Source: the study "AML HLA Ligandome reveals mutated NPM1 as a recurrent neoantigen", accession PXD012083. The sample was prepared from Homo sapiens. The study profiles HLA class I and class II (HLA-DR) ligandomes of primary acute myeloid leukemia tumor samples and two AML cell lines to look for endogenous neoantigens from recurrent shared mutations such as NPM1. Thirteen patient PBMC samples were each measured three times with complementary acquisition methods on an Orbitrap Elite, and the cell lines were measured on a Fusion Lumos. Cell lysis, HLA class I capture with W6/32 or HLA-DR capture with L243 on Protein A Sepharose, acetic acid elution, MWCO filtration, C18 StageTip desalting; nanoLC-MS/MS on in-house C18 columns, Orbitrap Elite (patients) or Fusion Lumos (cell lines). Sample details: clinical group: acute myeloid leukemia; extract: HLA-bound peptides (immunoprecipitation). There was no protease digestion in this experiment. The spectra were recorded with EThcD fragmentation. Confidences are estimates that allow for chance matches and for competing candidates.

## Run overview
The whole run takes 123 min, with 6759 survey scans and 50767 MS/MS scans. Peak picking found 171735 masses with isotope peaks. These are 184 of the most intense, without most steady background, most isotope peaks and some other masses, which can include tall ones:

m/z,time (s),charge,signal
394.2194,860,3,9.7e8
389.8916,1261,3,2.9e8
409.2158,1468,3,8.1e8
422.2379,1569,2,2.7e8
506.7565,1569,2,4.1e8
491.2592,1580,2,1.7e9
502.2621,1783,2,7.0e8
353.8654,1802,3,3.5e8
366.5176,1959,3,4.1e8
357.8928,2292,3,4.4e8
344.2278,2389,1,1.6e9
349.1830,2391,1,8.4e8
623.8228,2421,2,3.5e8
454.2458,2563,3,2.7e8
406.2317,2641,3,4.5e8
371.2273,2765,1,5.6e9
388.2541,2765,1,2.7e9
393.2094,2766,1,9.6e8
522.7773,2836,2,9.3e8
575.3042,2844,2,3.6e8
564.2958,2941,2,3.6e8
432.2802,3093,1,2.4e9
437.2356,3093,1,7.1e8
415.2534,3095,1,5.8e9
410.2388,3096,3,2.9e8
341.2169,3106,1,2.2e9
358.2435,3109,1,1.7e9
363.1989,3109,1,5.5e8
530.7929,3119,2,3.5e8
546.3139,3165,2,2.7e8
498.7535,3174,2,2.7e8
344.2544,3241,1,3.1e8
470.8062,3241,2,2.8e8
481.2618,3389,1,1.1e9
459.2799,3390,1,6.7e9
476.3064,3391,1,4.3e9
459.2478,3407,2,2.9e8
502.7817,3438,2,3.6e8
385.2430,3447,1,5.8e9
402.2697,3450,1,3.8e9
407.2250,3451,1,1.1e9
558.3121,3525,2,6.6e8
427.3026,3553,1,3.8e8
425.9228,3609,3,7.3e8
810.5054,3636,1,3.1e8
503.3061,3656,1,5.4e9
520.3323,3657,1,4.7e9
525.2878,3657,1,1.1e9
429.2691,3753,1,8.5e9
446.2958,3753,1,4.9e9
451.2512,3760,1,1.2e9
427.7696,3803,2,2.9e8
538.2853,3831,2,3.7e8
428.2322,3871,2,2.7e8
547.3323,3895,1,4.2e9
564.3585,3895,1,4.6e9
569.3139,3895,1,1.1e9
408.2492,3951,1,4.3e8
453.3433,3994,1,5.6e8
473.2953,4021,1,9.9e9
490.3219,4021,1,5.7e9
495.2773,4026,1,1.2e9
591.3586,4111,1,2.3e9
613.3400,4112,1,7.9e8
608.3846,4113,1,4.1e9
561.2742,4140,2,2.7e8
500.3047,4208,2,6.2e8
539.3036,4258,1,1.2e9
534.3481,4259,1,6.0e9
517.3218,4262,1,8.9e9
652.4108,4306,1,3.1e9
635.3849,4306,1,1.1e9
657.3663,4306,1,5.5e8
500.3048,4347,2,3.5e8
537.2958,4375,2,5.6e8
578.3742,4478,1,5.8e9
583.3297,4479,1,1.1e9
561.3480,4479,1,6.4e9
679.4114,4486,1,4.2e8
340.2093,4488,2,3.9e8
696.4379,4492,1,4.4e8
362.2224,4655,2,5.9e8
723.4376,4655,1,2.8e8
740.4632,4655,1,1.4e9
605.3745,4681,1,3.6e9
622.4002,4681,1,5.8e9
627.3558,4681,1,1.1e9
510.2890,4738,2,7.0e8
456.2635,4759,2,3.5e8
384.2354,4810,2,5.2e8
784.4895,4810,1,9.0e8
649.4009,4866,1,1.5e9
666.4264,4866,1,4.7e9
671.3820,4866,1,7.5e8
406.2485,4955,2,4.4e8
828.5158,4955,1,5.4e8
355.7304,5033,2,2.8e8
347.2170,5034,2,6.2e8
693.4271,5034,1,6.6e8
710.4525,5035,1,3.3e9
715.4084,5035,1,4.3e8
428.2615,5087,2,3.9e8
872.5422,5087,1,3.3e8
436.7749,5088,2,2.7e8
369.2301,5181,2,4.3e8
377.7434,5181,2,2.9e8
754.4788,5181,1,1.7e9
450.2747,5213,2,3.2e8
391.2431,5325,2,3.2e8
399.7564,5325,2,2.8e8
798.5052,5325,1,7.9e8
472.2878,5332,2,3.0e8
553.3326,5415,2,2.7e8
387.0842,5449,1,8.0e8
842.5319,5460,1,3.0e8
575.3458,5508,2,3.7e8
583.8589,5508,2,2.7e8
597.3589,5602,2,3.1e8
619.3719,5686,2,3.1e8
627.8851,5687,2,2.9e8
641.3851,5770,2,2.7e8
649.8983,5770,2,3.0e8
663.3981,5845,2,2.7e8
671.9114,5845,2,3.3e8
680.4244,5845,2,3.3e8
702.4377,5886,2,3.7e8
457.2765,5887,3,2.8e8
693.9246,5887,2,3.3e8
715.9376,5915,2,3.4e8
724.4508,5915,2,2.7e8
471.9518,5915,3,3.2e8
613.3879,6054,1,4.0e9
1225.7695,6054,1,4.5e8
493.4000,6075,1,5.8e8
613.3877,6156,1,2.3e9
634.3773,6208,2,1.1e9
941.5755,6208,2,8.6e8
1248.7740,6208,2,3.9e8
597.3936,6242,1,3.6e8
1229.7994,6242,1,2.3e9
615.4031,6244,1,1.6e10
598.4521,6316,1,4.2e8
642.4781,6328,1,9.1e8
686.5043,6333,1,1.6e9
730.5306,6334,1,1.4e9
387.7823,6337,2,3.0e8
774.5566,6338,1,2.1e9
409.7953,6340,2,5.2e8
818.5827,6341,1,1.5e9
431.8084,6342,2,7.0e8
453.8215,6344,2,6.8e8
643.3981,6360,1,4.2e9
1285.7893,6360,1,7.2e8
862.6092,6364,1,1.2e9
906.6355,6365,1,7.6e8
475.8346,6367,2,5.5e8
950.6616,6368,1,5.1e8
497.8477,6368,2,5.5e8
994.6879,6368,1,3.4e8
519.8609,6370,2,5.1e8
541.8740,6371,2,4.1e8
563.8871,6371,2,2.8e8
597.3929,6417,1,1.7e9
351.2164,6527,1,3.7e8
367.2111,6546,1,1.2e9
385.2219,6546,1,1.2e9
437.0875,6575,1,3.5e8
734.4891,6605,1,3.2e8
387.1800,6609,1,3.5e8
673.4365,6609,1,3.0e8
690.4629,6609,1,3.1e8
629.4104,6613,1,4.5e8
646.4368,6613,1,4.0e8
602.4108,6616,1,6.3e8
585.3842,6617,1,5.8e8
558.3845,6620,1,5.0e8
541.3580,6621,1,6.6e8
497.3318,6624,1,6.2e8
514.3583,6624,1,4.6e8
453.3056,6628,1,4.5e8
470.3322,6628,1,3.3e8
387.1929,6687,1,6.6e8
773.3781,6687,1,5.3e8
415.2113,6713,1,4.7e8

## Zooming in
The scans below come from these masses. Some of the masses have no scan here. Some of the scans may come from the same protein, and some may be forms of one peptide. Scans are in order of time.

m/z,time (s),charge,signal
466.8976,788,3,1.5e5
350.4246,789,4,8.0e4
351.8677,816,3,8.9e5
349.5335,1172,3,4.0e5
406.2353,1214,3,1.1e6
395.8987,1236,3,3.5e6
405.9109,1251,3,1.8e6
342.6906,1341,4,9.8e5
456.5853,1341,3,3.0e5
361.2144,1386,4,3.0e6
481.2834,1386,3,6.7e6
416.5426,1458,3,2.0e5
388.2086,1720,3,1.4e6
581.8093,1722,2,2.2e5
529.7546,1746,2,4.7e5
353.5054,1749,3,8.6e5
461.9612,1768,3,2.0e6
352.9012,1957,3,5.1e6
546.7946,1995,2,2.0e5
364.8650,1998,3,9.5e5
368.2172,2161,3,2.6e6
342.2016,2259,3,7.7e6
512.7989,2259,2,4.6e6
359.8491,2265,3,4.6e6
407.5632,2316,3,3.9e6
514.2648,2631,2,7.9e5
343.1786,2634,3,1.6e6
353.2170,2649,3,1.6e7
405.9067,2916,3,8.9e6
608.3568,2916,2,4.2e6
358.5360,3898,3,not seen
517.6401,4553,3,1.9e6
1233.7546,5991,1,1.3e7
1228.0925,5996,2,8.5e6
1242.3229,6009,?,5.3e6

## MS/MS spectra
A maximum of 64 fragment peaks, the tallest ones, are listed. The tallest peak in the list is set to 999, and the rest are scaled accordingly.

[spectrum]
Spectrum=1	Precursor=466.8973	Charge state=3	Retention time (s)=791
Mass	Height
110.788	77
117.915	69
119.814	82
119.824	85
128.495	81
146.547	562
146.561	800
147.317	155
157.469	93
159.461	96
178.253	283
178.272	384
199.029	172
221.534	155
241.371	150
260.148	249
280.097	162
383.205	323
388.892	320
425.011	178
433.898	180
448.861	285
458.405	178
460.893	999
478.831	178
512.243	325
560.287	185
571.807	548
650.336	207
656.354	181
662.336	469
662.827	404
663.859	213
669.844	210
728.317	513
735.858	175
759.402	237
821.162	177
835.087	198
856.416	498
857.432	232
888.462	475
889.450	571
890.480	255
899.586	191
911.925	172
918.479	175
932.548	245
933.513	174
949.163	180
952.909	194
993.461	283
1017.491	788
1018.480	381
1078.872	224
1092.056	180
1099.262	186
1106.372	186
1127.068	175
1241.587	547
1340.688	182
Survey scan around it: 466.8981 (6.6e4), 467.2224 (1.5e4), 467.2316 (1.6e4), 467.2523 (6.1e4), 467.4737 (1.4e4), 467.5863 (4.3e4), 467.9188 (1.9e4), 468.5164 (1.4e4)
Putative peptide: EVHEESKHFTR
Estimated probability: 0.99
Also possible: none found
From: Phosphatase and actin regulator 4 (PHACTR4, Q8IZ21)
Peak identities: 560.287 is y4, 260.148 is z2, 759.402 is z6, 888.462 is z7, 1017.491 is z8, 383.205 is c3, 512.243 is c4, 728.317 is c6, 856.416 is c7, 993.461 is c8, 1241.587 is c10, 889.450 is z7+H, 460.893 is parent-H2O^3

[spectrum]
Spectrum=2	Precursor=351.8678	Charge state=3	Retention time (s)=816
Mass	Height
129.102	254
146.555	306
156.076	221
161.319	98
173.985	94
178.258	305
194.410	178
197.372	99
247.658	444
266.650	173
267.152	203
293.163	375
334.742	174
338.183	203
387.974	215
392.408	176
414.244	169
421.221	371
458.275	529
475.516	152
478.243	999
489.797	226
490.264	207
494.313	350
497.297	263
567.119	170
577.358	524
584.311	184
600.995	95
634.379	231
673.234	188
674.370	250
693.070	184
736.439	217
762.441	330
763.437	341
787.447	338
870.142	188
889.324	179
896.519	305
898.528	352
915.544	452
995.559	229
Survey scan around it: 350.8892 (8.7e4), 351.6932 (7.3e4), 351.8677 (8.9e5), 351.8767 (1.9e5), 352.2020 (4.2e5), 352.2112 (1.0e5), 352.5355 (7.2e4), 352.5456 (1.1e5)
Putative peptide: KM[+15.9949]QGVPLKH
Estimated probability: 0.99
Also possible: none found
From: DNA-binding protein SATB1 (SATB1, Q01826)
Peak identities: 156.076 is y1, 494.313 is y4, 247.658 is y4^2, 577.358 is z5, 634.379 is z6, 762.441 is z7, 898.528 is b8, 293.163 is c2, 421.221 is c3, 478.243 is c4, 674.370 is c6, 787.447 is c7, 915.544 is c8, 458.275 is c8^2

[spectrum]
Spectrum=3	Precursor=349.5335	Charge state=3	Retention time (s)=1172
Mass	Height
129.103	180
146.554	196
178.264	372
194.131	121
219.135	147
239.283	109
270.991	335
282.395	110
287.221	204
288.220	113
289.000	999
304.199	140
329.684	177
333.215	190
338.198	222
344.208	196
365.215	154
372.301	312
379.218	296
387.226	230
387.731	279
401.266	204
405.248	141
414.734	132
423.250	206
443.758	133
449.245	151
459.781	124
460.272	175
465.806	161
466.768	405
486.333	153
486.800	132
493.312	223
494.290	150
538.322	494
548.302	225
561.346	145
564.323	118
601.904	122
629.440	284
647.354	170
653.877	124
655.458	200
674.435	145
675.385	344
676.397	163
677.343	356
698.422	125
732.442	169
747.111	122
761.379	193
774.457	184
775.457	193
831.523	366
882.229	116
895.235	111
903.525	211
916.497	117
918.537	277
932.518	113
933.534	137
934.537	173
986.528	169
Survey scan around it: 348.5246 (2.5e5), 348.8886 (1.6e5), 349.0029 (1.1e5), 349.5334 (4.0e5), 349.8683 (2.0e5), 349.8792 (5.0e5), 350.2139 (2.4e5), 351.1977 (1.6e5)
Putative peptide: IRNHHVASL
Estimated probability: 0.99
Also possible: none found
From: Activating signal cointegrator 1 complex subunit 3 (ASCC3, Q8N3C0)
Peak identities: 219.135 is y2, 647.354 is z6, 761.379 is z7, 329.684 is b5^2, 379.218 is b6^2, 414.734 is b7^2, 287.221 is c2, 401.266 is c3, 538.322 is c4, 675.385 is c5, 338.198 is c5^2, 774.457 is c6, 387.731 is c6^2, 423.250 is c7^2, 932.518 is c8, 466.768 is c8^2, 916.497 is y8-NH3, 449.245 is b8-H2O^2

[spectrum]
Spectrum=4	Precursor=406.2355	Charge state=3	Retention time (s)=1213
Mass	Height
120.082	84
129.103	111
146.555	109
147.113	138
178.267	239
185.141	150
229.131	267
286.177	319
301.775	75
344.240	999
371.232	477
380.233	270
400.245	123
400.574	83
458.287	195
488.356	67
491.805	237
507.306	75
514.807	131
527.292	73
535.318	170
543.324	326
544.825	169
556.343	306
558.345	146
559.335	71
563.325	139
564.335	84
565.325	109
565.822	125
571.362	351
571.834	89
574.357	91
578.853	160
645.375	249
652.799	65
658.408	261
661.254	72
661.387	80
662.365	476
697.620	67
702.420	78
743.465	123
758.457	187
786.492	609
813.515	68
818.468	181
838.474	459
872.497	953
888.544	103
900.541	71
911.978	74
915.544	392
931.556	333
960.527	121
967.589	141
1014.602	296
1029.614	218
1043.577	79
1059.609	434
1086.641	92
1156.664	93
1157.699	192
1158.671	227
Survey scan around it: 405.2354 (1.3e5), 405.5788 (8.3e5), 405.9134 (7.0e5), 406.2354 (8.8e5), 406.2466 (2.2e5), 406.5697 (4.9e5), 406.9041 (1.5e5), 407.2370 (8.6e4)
Putative peptide: FSKQPGRIQR
Estimated probability: 0.99
Also possible: none found
From: Signal recognition particle subunit SRP54 (SRP54, P61011)
Peak identities: 491.805 is y8^2, 535.318 is y9^2, 400.245 is z3, 556.343 is z4, 838.474 is z7, 380.233 is c3, 662.365 is c6, 818.468 is c7, 931.556 is c8, 1059.609 is c9, 967.589 is z8+H, 120.082 is F immonium

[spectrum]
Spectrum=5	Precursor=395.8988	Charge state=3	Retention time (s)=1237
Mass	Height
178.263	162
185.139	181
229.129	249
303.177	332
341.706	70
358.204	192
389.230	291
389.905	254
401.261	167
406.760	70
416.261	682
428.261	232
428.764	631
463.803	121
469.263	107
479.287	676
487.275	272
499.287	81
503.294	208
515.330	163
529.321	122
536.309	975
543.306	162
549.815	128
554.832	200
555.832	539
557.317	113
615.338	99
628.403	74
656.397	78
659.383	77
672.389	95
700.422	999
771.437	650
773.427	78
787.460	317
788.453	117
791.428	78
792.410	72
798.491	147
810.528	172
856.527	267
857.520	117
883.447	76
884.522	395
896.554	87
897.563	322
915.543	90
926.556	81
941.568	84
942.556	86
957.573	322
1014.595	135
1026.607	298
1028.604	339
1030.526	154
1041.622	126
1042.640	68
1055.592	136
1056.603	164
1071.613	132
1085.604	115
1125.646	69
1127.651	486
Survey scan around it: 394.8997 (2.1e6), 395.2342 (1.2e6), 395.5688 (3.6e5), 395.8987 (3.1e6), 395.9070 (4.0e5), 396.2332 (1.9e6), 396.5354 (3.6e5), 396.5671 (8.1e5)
Putative peptide: ERIRQRTNL
Estimated probability: 0.99
Also possible: none found
From: Exocyst complex component 5 (EXOC5, O00471)
Peak identities: 503.294 is y4, 787.460 is y6, 487.275 is z4, 615.338 is z5, 771.437 is z6, 884.522 is z7, 303.177 is c2, 416.261 is c3, 700.422 is c5, 856.527 is c6, 428.764 is c6^2, 957.573 is c7, 479.287 is c7^2, 1071.613 is c8, 536.309 is c8^2, 1041.622 is z8+H

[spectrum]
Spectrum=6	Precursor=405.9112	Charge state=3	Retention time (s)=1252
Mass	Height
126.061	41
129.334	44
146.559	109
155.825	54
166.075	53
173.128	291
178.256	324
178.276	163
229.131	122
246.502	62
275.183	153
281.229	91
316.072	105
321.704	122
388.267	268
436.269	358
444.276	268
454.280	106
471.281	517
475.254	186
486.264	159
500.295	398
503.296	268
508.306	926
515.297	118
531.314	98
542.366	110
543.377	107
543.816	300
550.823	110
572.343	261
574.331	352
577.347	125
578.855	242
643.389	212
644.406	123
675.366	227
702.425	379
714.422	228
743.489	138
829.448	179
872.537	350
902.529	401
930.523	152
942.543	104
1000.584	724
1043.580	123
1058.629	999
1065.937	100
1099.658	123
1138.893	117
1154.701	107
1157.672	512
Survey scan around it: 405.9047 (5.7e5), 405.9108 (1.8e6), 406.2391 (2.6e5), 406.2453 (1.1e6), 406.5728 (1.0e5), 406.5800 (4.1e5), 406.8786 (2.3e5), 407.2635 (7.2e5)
Putative peptide: TVQEVTKVRR
Estimated probability: 0.98
Also possible: none found
From: Treslin (TICRR, Q7Z2Z1)
Peak identities: 444.276 is y7^2, 508.306 is y8^2, 542.366 is z4, 436.269 is z7^2, 500.295 is z8^2, 475.254 is c4, 574.331 is c5, 675.366 is c6, 902.529 is c8, 1058.629 is c9, 321.704 is y5-NH3^2, 543.377 is z4+H, 743.489 is z6+H, 872.537 is z7+H, 1099.658 is z9+H, 173.128 is a2

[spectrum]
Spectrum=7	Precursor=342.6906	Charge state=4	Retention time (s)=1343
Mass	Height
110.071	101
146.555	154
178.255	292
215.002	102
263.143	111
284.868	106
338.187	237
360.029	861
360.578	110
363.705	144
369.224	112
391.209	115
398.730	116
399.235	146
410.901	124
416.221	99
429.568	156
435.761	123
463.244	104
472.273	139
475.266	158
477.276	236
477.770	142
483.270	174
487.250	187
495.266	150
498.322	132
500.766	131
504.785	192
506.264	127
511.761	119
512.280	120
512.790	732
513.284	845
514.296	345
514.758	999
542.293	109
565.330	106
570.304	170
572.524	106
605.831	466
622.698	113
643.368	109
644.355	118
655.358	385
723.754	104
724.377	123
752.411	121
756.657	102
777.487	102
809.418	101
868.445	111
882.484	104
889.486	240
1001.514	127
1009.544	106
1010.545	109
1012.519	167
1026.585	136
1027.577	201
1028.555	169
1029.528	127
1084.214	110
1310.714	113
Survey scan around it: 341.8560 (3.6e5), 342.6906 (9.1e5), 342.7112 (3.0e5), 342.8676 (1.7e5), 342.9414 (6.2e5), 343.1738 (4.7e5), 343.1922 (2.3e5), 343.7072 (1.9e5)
Putative peptide: HTIGGSRRAAWR
Estimated probability: 0.99
Also possible: none found
From: Large ribosomal subunit protein eL15 (RPL15, P61313)
Peak identities: 565.330 is y10^2, 410.901 is y11^3, 416.221 is z3, 487.250 is z4, 500.766 is z9^2, 369.224 is c3, 483.270 is c5, 570.304 is c6, 363.705 is c7^2, 882.484 is c8, 477.276 is c9^2, 512.790 is c10^2, 605.831 is c11^2, 391.209 is b4-H2O, 495.266 is b10-H2O^2, 338.187 is parent-H2O^4, 110.071 is H immonium

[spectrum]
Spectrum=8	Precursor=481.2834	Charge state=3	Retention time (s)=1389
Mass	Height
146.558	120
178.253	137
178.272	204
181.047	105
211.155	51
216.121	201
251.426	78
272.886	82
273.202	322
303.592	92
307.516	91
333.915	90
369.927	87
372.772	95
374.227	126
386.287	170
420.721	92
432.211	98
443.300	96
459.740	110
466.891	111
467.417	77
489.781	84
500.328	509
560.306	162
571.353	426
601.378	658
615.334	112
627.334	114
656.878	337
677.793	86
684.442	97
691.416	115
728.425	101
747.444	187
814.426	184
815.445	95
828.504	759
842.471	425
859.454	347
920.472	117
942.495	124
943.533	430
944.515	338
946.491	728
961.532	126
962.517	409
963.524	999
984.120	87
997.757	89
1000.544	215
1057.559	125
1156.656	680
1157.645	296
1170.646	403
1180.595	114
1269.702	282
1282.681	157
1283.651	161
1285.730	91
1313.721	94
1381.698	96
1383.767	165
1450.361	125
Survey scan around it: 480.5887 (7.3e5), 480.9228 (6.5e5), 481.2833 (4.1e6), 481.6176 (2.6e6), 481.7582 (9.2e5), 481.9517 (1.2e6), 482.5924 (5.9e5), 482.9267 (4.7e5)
Putative peptide: RVLNTNIDGRRK
Estimated probability: 0.99
Also possible: none found
From: Small ribosomal subunit protein uS13 (RPS18, P62269)
Peak identities: 1285.730 is y11, 443.300 is z3, 615.334 is z5, 728.425 is z6, 842.471 is z7, 1057.559 is z9, 1170.646 is z10, 1269.702 is z11, 273.202 is c2, 386.287 is c3, 500.328 is c4, 601.378 is c5, 828.504 is c7, 943.533 is c8, 1000.544 is c9, 1156.656 is c10, 656.878 is c11^2, 942.495 is y8-NH3

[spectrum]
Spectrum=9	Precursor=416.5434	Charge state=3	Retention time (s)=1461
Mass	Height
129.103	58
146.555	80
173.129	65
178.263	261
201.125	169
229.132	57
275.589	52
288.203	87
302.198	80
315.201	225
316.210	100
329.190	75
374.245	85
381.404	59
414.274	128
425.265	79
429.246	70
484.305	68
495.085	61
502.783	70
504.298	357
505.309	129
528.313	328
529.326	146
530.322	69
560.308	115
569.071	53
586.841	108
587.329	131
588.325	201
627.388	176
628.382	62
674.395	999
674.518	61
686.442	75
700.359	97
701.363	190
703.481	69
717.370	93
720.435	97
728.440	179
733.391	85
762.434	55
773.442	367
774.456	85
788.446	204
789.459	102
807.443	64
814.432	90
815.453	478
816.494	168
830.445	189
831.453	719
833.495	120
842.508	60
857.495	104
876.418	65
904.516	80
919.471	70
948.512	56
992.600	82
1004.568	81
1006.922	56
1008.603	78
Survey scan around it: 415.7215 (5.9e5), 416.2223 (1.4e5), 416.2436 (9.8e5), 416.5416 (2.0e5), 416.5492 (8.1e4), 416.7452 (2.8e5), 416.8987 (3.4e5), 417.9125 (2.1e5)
Putative peptide: not identified

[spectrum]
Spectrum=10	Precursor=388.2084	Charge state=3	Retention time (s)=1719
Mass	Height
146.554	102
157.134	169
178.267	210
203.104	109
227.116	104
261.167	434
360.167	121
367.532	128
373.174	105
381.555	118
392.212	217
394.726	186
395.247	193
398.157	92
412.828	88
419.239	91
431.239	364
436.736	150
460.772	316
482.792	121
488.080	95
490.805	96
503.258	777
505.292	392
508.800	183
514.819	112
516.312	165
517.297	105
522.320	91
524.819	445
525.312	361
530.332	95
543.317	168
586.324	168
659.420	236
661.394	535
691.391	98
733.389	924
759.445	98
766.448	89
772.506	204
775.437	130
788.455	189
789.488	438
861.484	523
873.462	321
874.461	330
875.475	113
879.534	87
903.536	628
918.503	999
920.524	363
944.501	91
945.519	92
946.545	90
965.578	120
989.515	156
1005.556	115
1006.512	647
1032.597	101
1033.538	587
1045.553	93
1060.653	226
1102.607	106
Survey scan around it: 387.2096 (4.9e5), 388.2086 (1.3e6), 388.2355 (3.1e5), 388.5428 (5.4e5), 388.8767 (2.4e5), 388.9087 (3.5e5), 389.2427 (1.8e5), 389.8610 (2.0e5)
Putative peptide: TTATPPFKGDK
Estimated probability: 0.99
Also possible: none found
From: AT-rich interactive domain-containing protein 2 (ARID2, Q68CP9)
Peak identities: 691.391 is y6, 394.726 is y7^2, 431.239 is z4, 873.462 is z8, 944.501 is z9, 1045.553 is z10, 203.104 is b2, 392.212 is c4, 586.324 is c6, 733.389 is c7, 861.484 is c8, 918.503 is c9, 1033.538 is c10, 436.736 is y8-NH3^2, 874.461 is z8 13C

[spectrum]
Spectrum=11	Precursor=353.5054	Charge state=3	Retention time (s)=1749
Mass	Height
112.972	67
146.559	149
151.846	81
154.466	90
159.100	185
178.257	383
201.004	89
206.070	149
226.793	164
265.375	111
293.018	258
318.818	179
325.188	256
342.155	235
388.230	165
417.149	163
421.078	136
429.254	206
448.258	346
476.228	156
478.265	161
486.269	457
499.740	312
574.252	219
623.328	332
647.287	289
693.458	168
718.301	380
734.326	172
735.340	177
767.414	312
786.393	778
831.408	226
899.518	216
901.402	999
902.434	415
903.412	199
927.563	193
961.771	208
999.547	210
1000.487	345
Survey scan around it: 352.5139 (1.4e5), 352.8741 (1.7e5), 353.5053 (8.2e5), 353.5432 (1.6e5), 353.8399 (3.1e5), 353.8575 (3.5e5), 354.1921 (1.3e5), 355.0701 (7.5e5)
Putative peptide: NPISGHYDR
Estimated probability: 0.99
Also possible: none found
From: DNA replication licensing factor MCM6 (MCM6, Q14566)
Peak identities: 647.287 is y5, 734.326 is y6, 159.100 is z1, 574.252 is z4, 718.301 is z6, 325.188 is b3, 429.254 is c4, 486.269 is c5, 623.328 is c6, 786.393 is c7

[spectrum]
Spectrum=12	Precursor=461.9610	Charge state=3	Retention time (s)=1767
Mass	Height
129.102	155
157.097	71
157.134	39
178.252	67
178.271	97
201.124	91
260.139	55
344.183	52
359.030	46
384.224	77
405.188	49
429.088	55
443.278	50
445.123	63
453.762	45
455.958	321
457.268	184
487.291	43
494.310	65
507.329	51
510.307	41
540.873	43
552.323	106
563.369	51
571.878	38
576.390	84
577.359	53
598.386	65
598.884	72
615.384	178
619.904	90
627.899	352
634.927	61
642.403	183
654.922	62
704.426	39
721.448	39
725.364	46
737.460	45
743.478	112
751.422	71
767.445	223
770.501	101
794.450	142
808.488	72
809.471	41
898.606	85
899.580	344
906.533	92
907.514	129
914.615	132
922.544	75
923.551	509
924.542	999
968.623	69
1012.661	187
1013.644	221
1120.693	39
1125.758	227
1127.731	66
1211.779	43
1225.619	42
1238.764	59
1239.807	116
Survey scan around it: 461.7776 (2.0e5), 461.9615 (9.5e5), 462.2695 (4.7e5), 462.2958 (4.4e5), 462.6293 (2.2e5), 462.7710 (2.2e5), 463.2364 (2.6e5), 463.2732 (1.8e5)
Putative peptide: ELINKKRIIEK
Estimated probability: 0.99
Also possible: none found
From: DNA replication licensing factor MCM6 (MCM6, Q14566)
Peak identities: 914.615 is y7, 260.139 is z2, 642.403 is z5, 770.501 is z6, 898.606 is z7, 619.904 is z10^2, 487.291 is c4, 615.384 is c5, 743.478 is c6, 899.580 is c7, 1012.661 is c8, 1125.758 is c9, 563.369 is c9^2, 627.899 is c10^2, 129.102 is y1-H2O, 1013.644 is z8+H, 455.958 is parent-H2O^3

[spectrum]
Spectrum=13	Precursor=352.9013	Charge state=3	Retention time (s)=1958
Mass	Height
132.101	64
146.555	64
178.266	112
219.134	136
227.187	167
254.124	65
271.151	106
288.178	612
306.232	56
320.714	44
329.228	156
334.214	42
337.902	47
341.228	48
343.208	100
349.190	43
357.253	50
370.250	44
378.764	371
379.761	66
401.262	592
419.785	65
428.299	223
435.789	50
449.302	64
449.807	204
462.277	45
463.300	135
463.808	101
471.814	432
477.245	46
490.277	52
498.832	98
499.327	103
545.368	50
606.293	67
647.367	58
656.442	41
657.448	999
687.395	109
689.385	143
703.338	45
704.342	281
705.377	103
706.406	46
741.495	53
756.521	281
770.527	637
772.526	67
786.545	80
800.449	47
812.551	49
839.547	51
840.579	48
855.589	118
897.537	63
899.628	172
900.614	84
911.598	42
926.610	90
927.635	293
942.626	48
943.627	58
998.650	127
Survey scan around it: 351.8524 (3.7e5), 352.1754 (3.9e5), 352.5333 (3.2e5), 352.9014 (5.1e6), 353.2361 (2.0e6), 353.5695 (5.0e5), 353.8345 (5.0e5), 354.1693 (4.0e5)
Putative peptide: NRIKKVVSI
Estimated probability: 0.99
Also possible: none found
From: AP-1 complex subunit gamma-1 (AP1G1, O43747)
Peak identities: 132.101 is y1, 219.134 is y2, 545.368 is y5, 786.545 is y7, 770.527 is z7, 271.151 is b2, 320.714 is b5^2, 370.250 is b6^2, 419.785 is b7^2, 463.300 is b8^2, 288.178 is c2, 401.262 is c3, 657.448 is c5, 329.228 is c5^2, 756.521 is c6, 378.764 is c6^2, 855.589 is c7, 428.299 is c7^2, 942.626 is c8, 471.814 is c8^2, 656.442 is y6-NH3, 927.635 is z8+H, 254.124 is b2-NH3

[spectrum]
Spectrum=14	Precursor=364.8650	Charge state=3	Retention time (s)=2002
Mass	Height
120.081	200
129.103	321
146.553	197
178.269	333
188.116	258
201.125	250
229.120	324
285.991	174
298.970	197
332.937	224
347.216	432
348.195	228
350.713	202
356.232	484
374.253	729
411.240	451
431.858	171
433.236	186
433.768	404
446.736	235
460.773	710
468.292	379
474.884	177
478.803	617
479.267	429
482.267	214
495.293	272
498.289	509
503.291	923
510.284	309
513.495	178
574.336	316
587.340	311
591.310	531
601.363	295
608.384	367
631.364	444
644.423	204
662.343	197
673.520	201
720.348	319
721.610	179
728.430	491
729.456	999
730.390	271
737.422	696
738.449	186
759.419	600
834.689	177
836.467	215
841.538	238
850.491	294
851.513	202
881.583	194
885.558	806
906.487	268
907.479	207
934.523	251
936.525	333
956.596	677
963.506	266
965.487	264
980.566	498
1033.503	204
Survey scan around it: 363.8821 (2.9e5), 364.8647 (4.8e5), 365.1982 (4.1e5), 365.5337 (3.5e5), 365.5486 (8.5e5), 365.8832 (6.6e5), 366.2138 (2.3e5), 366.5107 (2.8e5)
Putative peptide: SIREAGGAFGK
Estimated probability: 0.99
Also possible: none found
From: ATPase inhibitor, mitochondrial (ATP5IF1, Q9UII2)
Peak identities: 479.267 is y5, 446.736 is y9^2, 188.116 is z2, 591.310 is z7, 720.348 is z8, 201.125 is b2, 374.253 is c3, 503.291 is c4, 574.336 is c5, 631.364 is c6, 759.419 is c8, 906.487 is c9, 963.506 is c10, 129.103 is y1-H2O, 120.081 is F immonium

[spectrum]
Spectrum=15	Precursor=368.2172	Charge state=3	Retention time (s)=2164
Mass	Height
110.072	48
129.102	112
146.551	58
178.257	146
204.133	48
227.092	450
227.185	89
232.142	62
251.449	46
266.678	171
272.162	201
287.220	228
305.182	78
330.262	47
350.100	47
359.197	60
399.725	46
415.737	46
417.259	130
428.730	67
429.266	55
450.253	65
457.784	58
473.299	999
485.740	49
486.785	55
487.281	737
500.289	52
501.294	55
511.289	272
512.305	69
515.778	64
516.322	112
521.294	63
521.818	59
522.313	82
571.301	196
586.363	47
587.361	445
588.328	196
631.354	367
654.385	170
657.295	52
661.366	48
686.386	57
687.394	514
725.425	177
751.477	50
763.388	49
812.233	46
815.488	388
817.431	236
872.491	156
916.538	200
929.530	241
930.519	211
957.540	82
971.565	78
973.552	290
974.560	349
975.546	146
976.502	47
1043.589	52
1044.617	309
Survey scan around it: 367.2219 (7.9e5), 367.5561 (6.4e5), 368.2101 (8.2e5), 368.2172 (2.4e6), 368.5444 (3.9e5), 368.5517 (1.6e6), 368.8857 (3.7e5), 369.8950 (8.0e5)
Putative peptide: RIWDVKTGK
Estimated probability: 0.99
Also possible: none found
From: WD repeat-containing protein 5 (WDR5, P61964)
Peak identities: 204.133 is y2, 305.182 is y3, 266.678 is y5^2, 417.259 is z4, 516.322 is z5, 631.354 is z6, 817.431 is z7, 930.519 is z8, 571.301 is b4, 450.253 is b7^2, 287.220 is c2, 473.299 is c3, 588.328 is c4, 687.394 is c5, 815.488 is c6, 916.538 is c7, 973.552 is c8, 487.281 is c8^2, 129.102 is y1-H2O, 686.386 is c5-H, 974.560 is c8 13C

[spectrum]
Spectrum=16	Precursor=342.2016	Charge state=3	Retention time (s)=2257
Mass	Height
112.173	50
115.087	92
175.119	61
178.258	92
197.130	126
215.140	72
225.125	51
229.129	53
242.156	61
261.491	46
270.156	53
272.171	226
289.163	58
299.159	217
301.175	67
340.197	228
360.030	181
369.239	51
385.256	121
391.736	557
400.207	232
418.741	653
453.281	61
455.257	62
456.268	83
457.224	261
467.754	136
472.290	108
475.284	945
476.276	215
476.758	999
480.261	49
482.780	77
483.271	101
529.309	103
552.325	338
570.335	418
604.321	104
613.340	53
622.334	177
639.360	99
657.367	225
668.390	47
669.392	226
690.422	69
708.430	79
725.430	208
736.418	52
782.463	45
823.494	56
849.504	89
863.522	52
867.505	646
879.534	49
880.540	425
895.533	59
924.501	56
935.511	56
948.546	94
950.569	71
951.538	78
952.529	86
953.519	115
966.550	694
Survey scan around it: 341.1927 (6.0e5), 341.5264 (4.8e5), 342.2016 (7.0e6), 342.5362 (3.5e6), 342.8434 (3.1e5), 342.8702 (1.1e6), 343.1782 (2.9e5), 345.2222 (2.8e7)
Putative peptide: ELPRGSIPR
Estimated probability: 0.99
Also possible: none found
From: DNA replication licensing factor MCM6 (MCM6, Q14566)
Peak identities: 175.119 is y1, 272.171 is y2, 385.256 is y3, 472.290 is y4, 529.309 is y5, 782.463 is y7, 391.736 is y7^2, 261.491 is y7^3, 369.239 is z3, 456.268 is z4, 669.392 is z6, 879.534 is z8, 570.335 is c5, 657.367 is c6, 867.505 is c8, 455.257 is y4-NH3, 668.390 is y6-NH3, 880.540 is z8+H, 225.125 is b2-H2O, 622.334 is b6-H2O, 215.140 is a2

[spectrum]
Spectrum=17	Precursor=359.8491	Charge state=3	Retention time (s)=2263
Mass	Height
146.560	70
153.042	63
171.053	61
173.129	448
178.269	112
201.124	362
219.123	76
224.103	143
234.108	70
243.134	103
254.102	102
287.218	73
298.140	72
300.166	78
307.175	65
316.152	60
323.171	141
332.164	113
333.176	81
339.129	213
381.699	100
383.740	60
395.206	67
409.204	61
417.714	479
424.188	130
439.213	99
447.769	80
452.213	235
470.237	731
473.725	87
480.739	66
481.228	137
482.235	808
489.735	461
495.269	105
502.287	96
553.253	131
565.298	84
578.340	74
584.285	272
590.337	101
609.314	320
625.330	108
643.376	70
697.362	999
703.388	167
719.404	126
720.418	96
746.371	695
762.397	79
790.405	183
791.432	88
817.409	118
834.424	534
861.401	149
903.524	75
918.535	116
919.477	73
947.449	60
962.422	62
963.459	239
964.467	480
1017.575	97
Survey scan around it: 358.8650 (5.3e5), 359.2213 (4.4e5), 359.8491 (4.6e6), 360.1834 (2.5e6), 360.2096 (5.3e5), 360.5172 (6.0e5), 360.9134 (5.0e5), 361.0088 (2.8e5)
Putative peptide: VTDHNLHEL
Estimated probability: 0.99
Also possible: none found
From: U3 small nucleolar ribonucleoprotein protein IMP3 (IMP3, Q9NV31)
Peak identities: 625.330 is y5, 762.397 is y6, 381.699 is y6^2, 439.213 is y7^2, 489.735 is y8^2, 495.269 is z4, 609.314 is z5, 746.371 is z6, 861.401 is z7, 201.124 is b2, 316.152 is b3, 817.409 is b7, 409.204 is b7^2, 473.725 is b8^2, 333.176 is c3, 470.237 is c4, 584.285 is c5, 697.362 is c6, 834.424 is c7, 417.714 is c7^2, 963.459 is c8, 482.235 is c8^2, 243.134 is y2-H2O, 480.739 is y8-H2O^2, 481.228 is y8-NH3^2, 298.140 is b3-H2O, 332.164 is b6-NH3^2, 173.129 is a2

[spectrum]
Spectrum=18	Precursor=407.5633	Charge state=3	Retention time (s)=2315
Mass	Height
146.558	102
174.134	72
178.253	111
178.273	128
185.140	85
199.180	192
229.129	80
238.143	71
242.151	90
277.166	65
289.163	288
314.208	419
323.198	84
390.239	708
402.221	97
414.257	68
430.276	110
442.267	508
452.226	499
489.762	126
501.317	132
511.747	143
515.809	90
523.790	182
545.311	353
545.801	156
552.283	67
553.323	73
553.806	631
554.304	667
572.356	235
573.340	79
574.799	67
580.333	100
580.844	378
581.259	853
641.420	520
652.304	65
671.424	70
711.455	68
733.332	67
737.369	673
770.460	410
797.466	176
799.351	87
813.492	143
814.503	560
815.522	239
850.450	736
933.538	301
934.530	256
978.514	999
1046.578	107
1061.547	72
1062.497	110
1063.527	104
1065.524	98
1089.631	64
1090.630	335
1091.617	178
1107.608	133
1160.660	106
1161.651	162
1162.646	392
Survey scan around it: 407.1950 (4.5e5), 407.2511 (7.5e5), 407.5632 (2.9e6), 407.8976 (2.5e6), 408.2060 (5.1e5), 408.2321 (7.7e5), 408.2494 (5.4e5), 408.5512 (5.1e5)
Putative peptide: DRYERLQKI
Estimated probability: 0.99
Also possible: none found
From: CTP synthase 2 (CTPS2, Q9NRF8)
Peak identities: 553.323 is y8^2, 641.420 is z5, 770.460 is z6, 933.538 is z7, 1089.631 is z8, 545.311 is z8^2, 289.163 is c2, 452.226 is c3, 581.259 is c4, 737.369 is c5, 850.450 is c6, 978.514 is c7, 489.762 is c7^2, 553.806 is c8^2, 934.530 is z7+H, 1090.630 is z8+H, 242.151 is int LQ, 554.304 is c8^2 13C

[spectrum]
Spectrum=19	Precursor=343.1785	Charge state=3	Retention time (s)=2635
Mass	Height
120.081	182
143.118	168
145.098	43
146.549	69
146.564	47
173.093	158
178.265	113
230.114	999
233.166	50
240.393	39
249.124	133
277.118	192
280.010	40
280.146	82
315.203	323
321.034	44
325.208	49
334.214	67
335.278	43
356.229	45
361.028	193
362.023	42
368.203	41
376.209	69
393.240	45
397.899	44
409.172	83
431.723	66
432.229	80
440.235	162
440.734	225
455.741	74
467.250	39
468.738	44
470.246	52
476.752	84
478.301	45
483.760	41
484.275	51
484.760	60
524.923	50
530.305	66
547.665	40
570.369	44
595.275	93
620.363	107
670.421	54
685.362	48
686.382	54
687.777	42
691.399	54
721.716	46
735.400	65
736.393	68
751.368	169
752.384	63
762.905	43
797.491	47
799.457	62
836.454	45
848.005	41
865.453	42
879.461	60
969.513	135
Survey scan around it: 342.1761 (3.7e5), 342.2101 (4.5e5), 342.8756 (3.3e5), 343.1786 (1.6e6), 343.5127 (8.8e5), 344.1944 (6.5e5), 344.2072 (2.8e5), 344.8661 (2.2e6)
Putative peptide: FEDSVRKF
Estimated probability: 0.99
Also possible: none found
From: Eukaryotic translation initiation factor 3 subunit K (EIF3K, Q9UBQ5)
Peak identities: 376.209 is y6^2, 440.734 is y7^2, 620.363 is z5, 735.400 is z6, 368.203 is z6^2, 277.118 is b2, 431.723 is b7^2, 409.172 is c3, 595.275 is c5, 751.368 is c6, 879.461 is c7, 440.235 is c7^2, 249.124 is a2, 120.081 is F immonium

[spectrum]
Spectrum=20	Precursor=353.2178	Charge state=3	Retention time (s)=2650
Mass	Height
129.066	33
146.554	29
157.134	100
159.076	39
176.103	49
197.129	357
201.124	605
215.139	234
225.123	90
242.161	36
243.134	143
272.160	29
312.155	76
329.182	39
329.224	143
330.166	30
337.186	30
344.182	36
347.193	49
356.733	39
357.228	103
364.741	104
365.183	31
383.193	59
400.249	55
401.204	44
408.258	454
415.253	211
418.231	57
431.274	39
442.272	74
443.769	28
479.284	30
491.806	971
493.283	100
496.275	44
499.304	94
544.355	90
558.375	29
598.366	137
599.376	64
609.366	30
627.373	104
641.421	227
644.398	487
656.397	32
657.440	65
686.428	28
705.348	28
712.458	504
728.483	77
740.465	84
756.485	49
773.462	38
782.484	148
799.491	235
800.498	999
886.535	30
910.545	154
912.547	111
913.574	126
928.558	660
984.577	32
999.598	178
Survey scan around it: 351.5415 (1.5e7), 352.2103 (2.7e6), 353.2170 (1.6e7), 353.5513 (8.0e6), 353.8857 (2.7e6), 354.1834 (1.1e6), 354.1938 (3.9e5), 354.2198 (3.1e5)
Putative peptide: EISALIRQK
Estimated probability: 0.99
Also possible: none found
From: Protein SCAF11 (SCAF11, Q99590)
Peak identities: 431.274 is y3, 544.355 is y4, 657.440 is y5, 329.224 is y5^2, 728.483 is y6, 364.741 is y6^2, 408.258 is y7^2, 415.253 is z3, 641.421 is z5, 712.458 is z6, 356.733 is z6^2, 799.491 is z7, 400.249 is z7^2, 243.134 is b2, 330.166 is b3, 401.204 is b4, 627.373 is b6, 347.193 is c3, 418.231 is c4, 644.398 is c6, 800.498 is c7, 928.558 is c8, 225.123 is b2-H2O, 312.155 is b3-H2O, 383.193 is b4-H2O, 496.275 is b5-H2O, 609.366 is b6-H2O, 215.139 is a2, 599.376 is a6, 159.076 is int SA, 201.124 is int IS, 272.160 is int ISA

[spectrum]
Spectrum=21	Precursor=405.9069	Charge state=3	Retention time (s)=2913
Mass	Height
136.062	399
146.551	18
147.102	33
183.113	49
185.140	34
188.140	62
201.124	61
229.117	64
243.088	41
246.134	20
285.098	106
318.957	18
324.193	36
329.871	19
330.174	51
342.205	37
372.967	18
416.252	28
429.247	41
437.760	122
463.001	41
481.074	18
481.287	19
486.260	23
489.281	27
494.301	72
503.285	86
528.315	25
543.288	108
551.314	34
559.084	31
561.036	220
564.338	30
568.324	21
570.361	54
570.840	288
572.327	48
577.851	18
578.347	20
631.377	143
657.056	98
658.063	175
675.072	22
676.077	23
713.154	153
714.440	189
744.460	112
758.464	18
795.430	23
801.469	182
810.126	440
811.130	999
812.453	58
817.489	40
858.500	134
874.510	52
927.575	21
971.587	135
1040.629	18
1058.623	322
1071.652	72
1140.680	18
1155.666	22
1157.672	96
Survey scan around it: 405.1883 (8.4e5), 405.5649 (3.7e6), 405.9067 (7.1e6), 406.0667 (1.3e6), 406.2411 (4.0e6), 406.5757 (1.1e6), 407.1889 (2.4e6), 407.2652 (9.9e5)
Putative peptide: EVIGSKLNISR
Estimated probability: 0.99
Also possible: none found
From: Midasin (MDN1, Q9NU22)
Peak identities: 489.281 is y4, 817.489 is y7, 874.510 is y8, 437.760 is y8^2, 494.301 is y9^2, 329.871 is y9^3, 246.134 is z2, 714.440 is z6, 801.469 is z7, 229.117 is b2, 342.205 is b3, 486.260 is b5, 416.252 is c4, 503.285 is c5, 631.377 is c6, 744.460 is c7, 858.500 is c8, 971.587 is c9, 1058.623 is c10, 429.247 is y8-NH3^2, 1071.652 is z10+H, 324.193 is b3-H2O, 201.124 is a2

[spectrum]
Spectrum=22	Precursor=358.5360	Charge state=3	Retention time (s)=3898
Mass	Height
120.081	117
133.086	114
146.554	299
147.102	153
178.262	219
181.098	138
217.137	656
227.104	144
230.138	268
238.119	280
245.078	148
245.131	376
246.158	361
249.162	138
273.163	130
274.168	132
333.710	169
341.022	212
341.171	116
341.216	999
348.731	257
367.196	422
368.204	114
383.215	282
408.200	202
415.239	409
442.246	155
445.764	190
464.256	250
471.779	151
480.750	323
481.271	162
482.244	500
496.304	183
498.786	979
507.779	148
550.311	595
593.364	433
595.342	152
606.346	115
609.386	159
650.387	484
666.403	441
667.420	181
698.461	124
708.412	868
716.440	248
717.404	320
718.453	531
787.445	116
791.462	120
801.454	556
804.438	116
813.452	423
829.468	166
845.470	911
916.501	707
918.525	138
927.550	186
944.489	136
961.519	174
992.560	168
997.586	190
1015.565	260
Putative peptide: MLYGLIHAR
Estimated probability: 0.99
Also possible: none found
From: Casein kinase II subunit beta (CSNK2B, P67870)
Peak identities: 246.158 is y2, 383.215 is y3, 496.304 is y4, 609.386 is y5, 666.403 is y6, 333.710 is y6^2, 829.468 is y7, 415.239 is y7^2, 471.779 is y8^2, 230.138 is z2, 367.196 is z3, 593.364 is z5, 650.387 is z6, 813.452 is z7, 245.131 is b2, 408.200 is b3, 482.244 is c4, 708.412 is c6, 845.470 is c7, 916.501 is c8, 368.204 is z3+H, 217.137 is a2

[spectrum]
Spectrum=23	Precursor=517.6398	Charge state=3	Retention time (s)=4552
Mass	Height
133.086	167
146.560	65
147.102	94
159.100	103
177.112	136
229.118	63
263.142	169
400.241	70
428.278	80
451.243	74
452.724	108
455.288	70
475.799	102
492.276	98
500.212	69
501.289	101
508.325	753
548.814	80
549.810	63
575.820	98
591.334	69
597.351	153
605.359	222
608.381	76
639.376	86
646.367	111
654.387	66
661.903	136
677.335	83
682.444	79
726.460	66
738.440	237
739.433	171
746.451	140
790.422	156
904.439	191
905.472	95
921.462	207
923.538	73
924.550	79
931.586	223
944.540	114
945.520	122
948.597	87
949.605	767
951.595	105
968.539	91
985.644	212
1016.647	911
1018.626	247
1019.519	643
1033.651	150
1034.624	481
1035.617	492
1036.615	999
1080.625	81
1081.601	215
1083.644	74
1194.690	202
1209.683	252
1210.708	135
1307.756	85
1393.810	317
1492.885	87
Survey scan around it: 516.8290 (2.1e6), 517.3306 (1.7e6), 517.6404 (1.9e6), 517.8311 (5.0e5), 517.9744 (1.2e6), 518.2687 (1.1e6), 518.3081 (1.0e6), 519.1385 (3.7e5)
Putative peptide: EVILIDPFHKAIR
Estimated probability: 0.99
Also possible: none found
From: Large ribosomal subunit protein eL15 (RPL15, P61313)
Peak identities: 492.276 is y8^2, 548.814 is y9^2, 605.359 is y10^2, 661.903 is y11^2, 159.100 is z1, 608.381 is z5, 1080.625 is z9, 597.351 is z10^2, 229.118 is b2, 455.288 is b4, 944.540 is c8, 1081.601 is c9, 1209.683 is c10, 1393.810 is c12

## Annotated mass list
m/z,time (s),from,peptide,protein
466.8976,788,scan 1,EVHEESKHFTR,PHACTR4
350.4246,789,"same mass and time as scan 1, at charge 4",EVHEESKHFTR,PHACTR4
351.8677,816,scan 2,KM[+15.9949]QGVPLKH,SATB1
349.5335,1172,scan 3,IRNHHVASL,ASCC3
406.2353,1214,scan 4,FSKQPGRIQR,SRP54
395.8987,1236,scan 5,ERIRQRTNL,EXOC5
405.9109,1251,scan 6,TVQEVTKVRR,TICRR
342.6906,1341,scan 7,HTIGGSRRAAWR,RPL15
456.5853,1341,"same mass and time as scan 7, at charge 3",HTIGGSRRAAWR,RPL15
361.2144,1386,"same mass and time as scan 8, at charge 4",RVLNTNIDGRRK,RPS18
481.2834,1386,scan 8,RVLNTNIDGRRK,RPS18
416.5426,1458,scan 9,unlabelled,-
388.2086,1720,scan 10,TTATPPFKGDK,ARID2
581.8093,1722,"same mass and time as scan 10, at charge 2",TTATPPFKGDK,ARID2
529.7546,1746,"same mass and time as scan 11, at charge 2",NPISGHYDR,MCM6
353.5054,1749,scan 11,NPISGHYDR,MCM6
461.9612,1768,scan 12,ELINKKRIIEK,MCM6
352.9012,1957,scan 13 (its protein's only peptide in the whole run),NRIKKVVSI,AP1G1 (rests on one peptide)
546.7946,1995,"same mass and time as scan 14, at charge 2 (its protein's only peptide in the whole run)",SIREAGGAFGK,ATP5IF1 (rests on one peptide)
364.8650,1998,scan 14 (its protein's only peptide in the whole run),SIREAGGAFGK,ATP5IF1 (rests on one peptide)
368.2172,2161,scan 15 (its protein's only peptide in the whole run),RIWDVKTGK,WDR5 (rests on one peptide)
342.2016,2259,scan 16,ELPRGSIPR,MCM6
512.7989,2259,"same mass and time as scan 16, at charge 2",ELPRGSIPR,MCM6
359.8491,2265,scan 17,VTDHNLHEL,IMP3
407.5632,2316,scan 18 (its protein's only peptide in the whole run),DRYERLQKI,CTPS2 (rests on one peptide)
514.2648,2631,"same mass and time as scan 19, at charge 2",FEDSVRKF,EIF3K
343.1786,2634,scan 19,FEDSVRKF,EIF3K
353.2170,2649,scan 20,EISALIRQK,SCAF11
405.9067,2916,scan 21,EVIGSKLNISR,MDN1
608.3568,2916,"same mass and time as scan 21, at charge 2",EVIGSKLNISR,MDN1
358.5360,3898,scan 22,MLYGLIHAR,CSNK2B
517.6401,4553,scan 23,EVILIDPFHKAIR,RPL15
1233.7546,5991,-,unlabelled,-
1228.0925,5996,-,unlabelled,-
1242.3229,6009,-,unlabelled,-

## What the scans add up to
- Scans 7 and 23: 2 peptides of Large ribosomal subunit protein eL15 (RPL15, P61313). These scans cover residues 131-143 and 182-193 of its 204 residues.
- Scans 11, 12 and 16: 3 peptides of DNA replication licensing factor MCM6 (MCM6, Q14566). These scans cover residues 214-222, 504-512 and 765-775 of its 821 residues.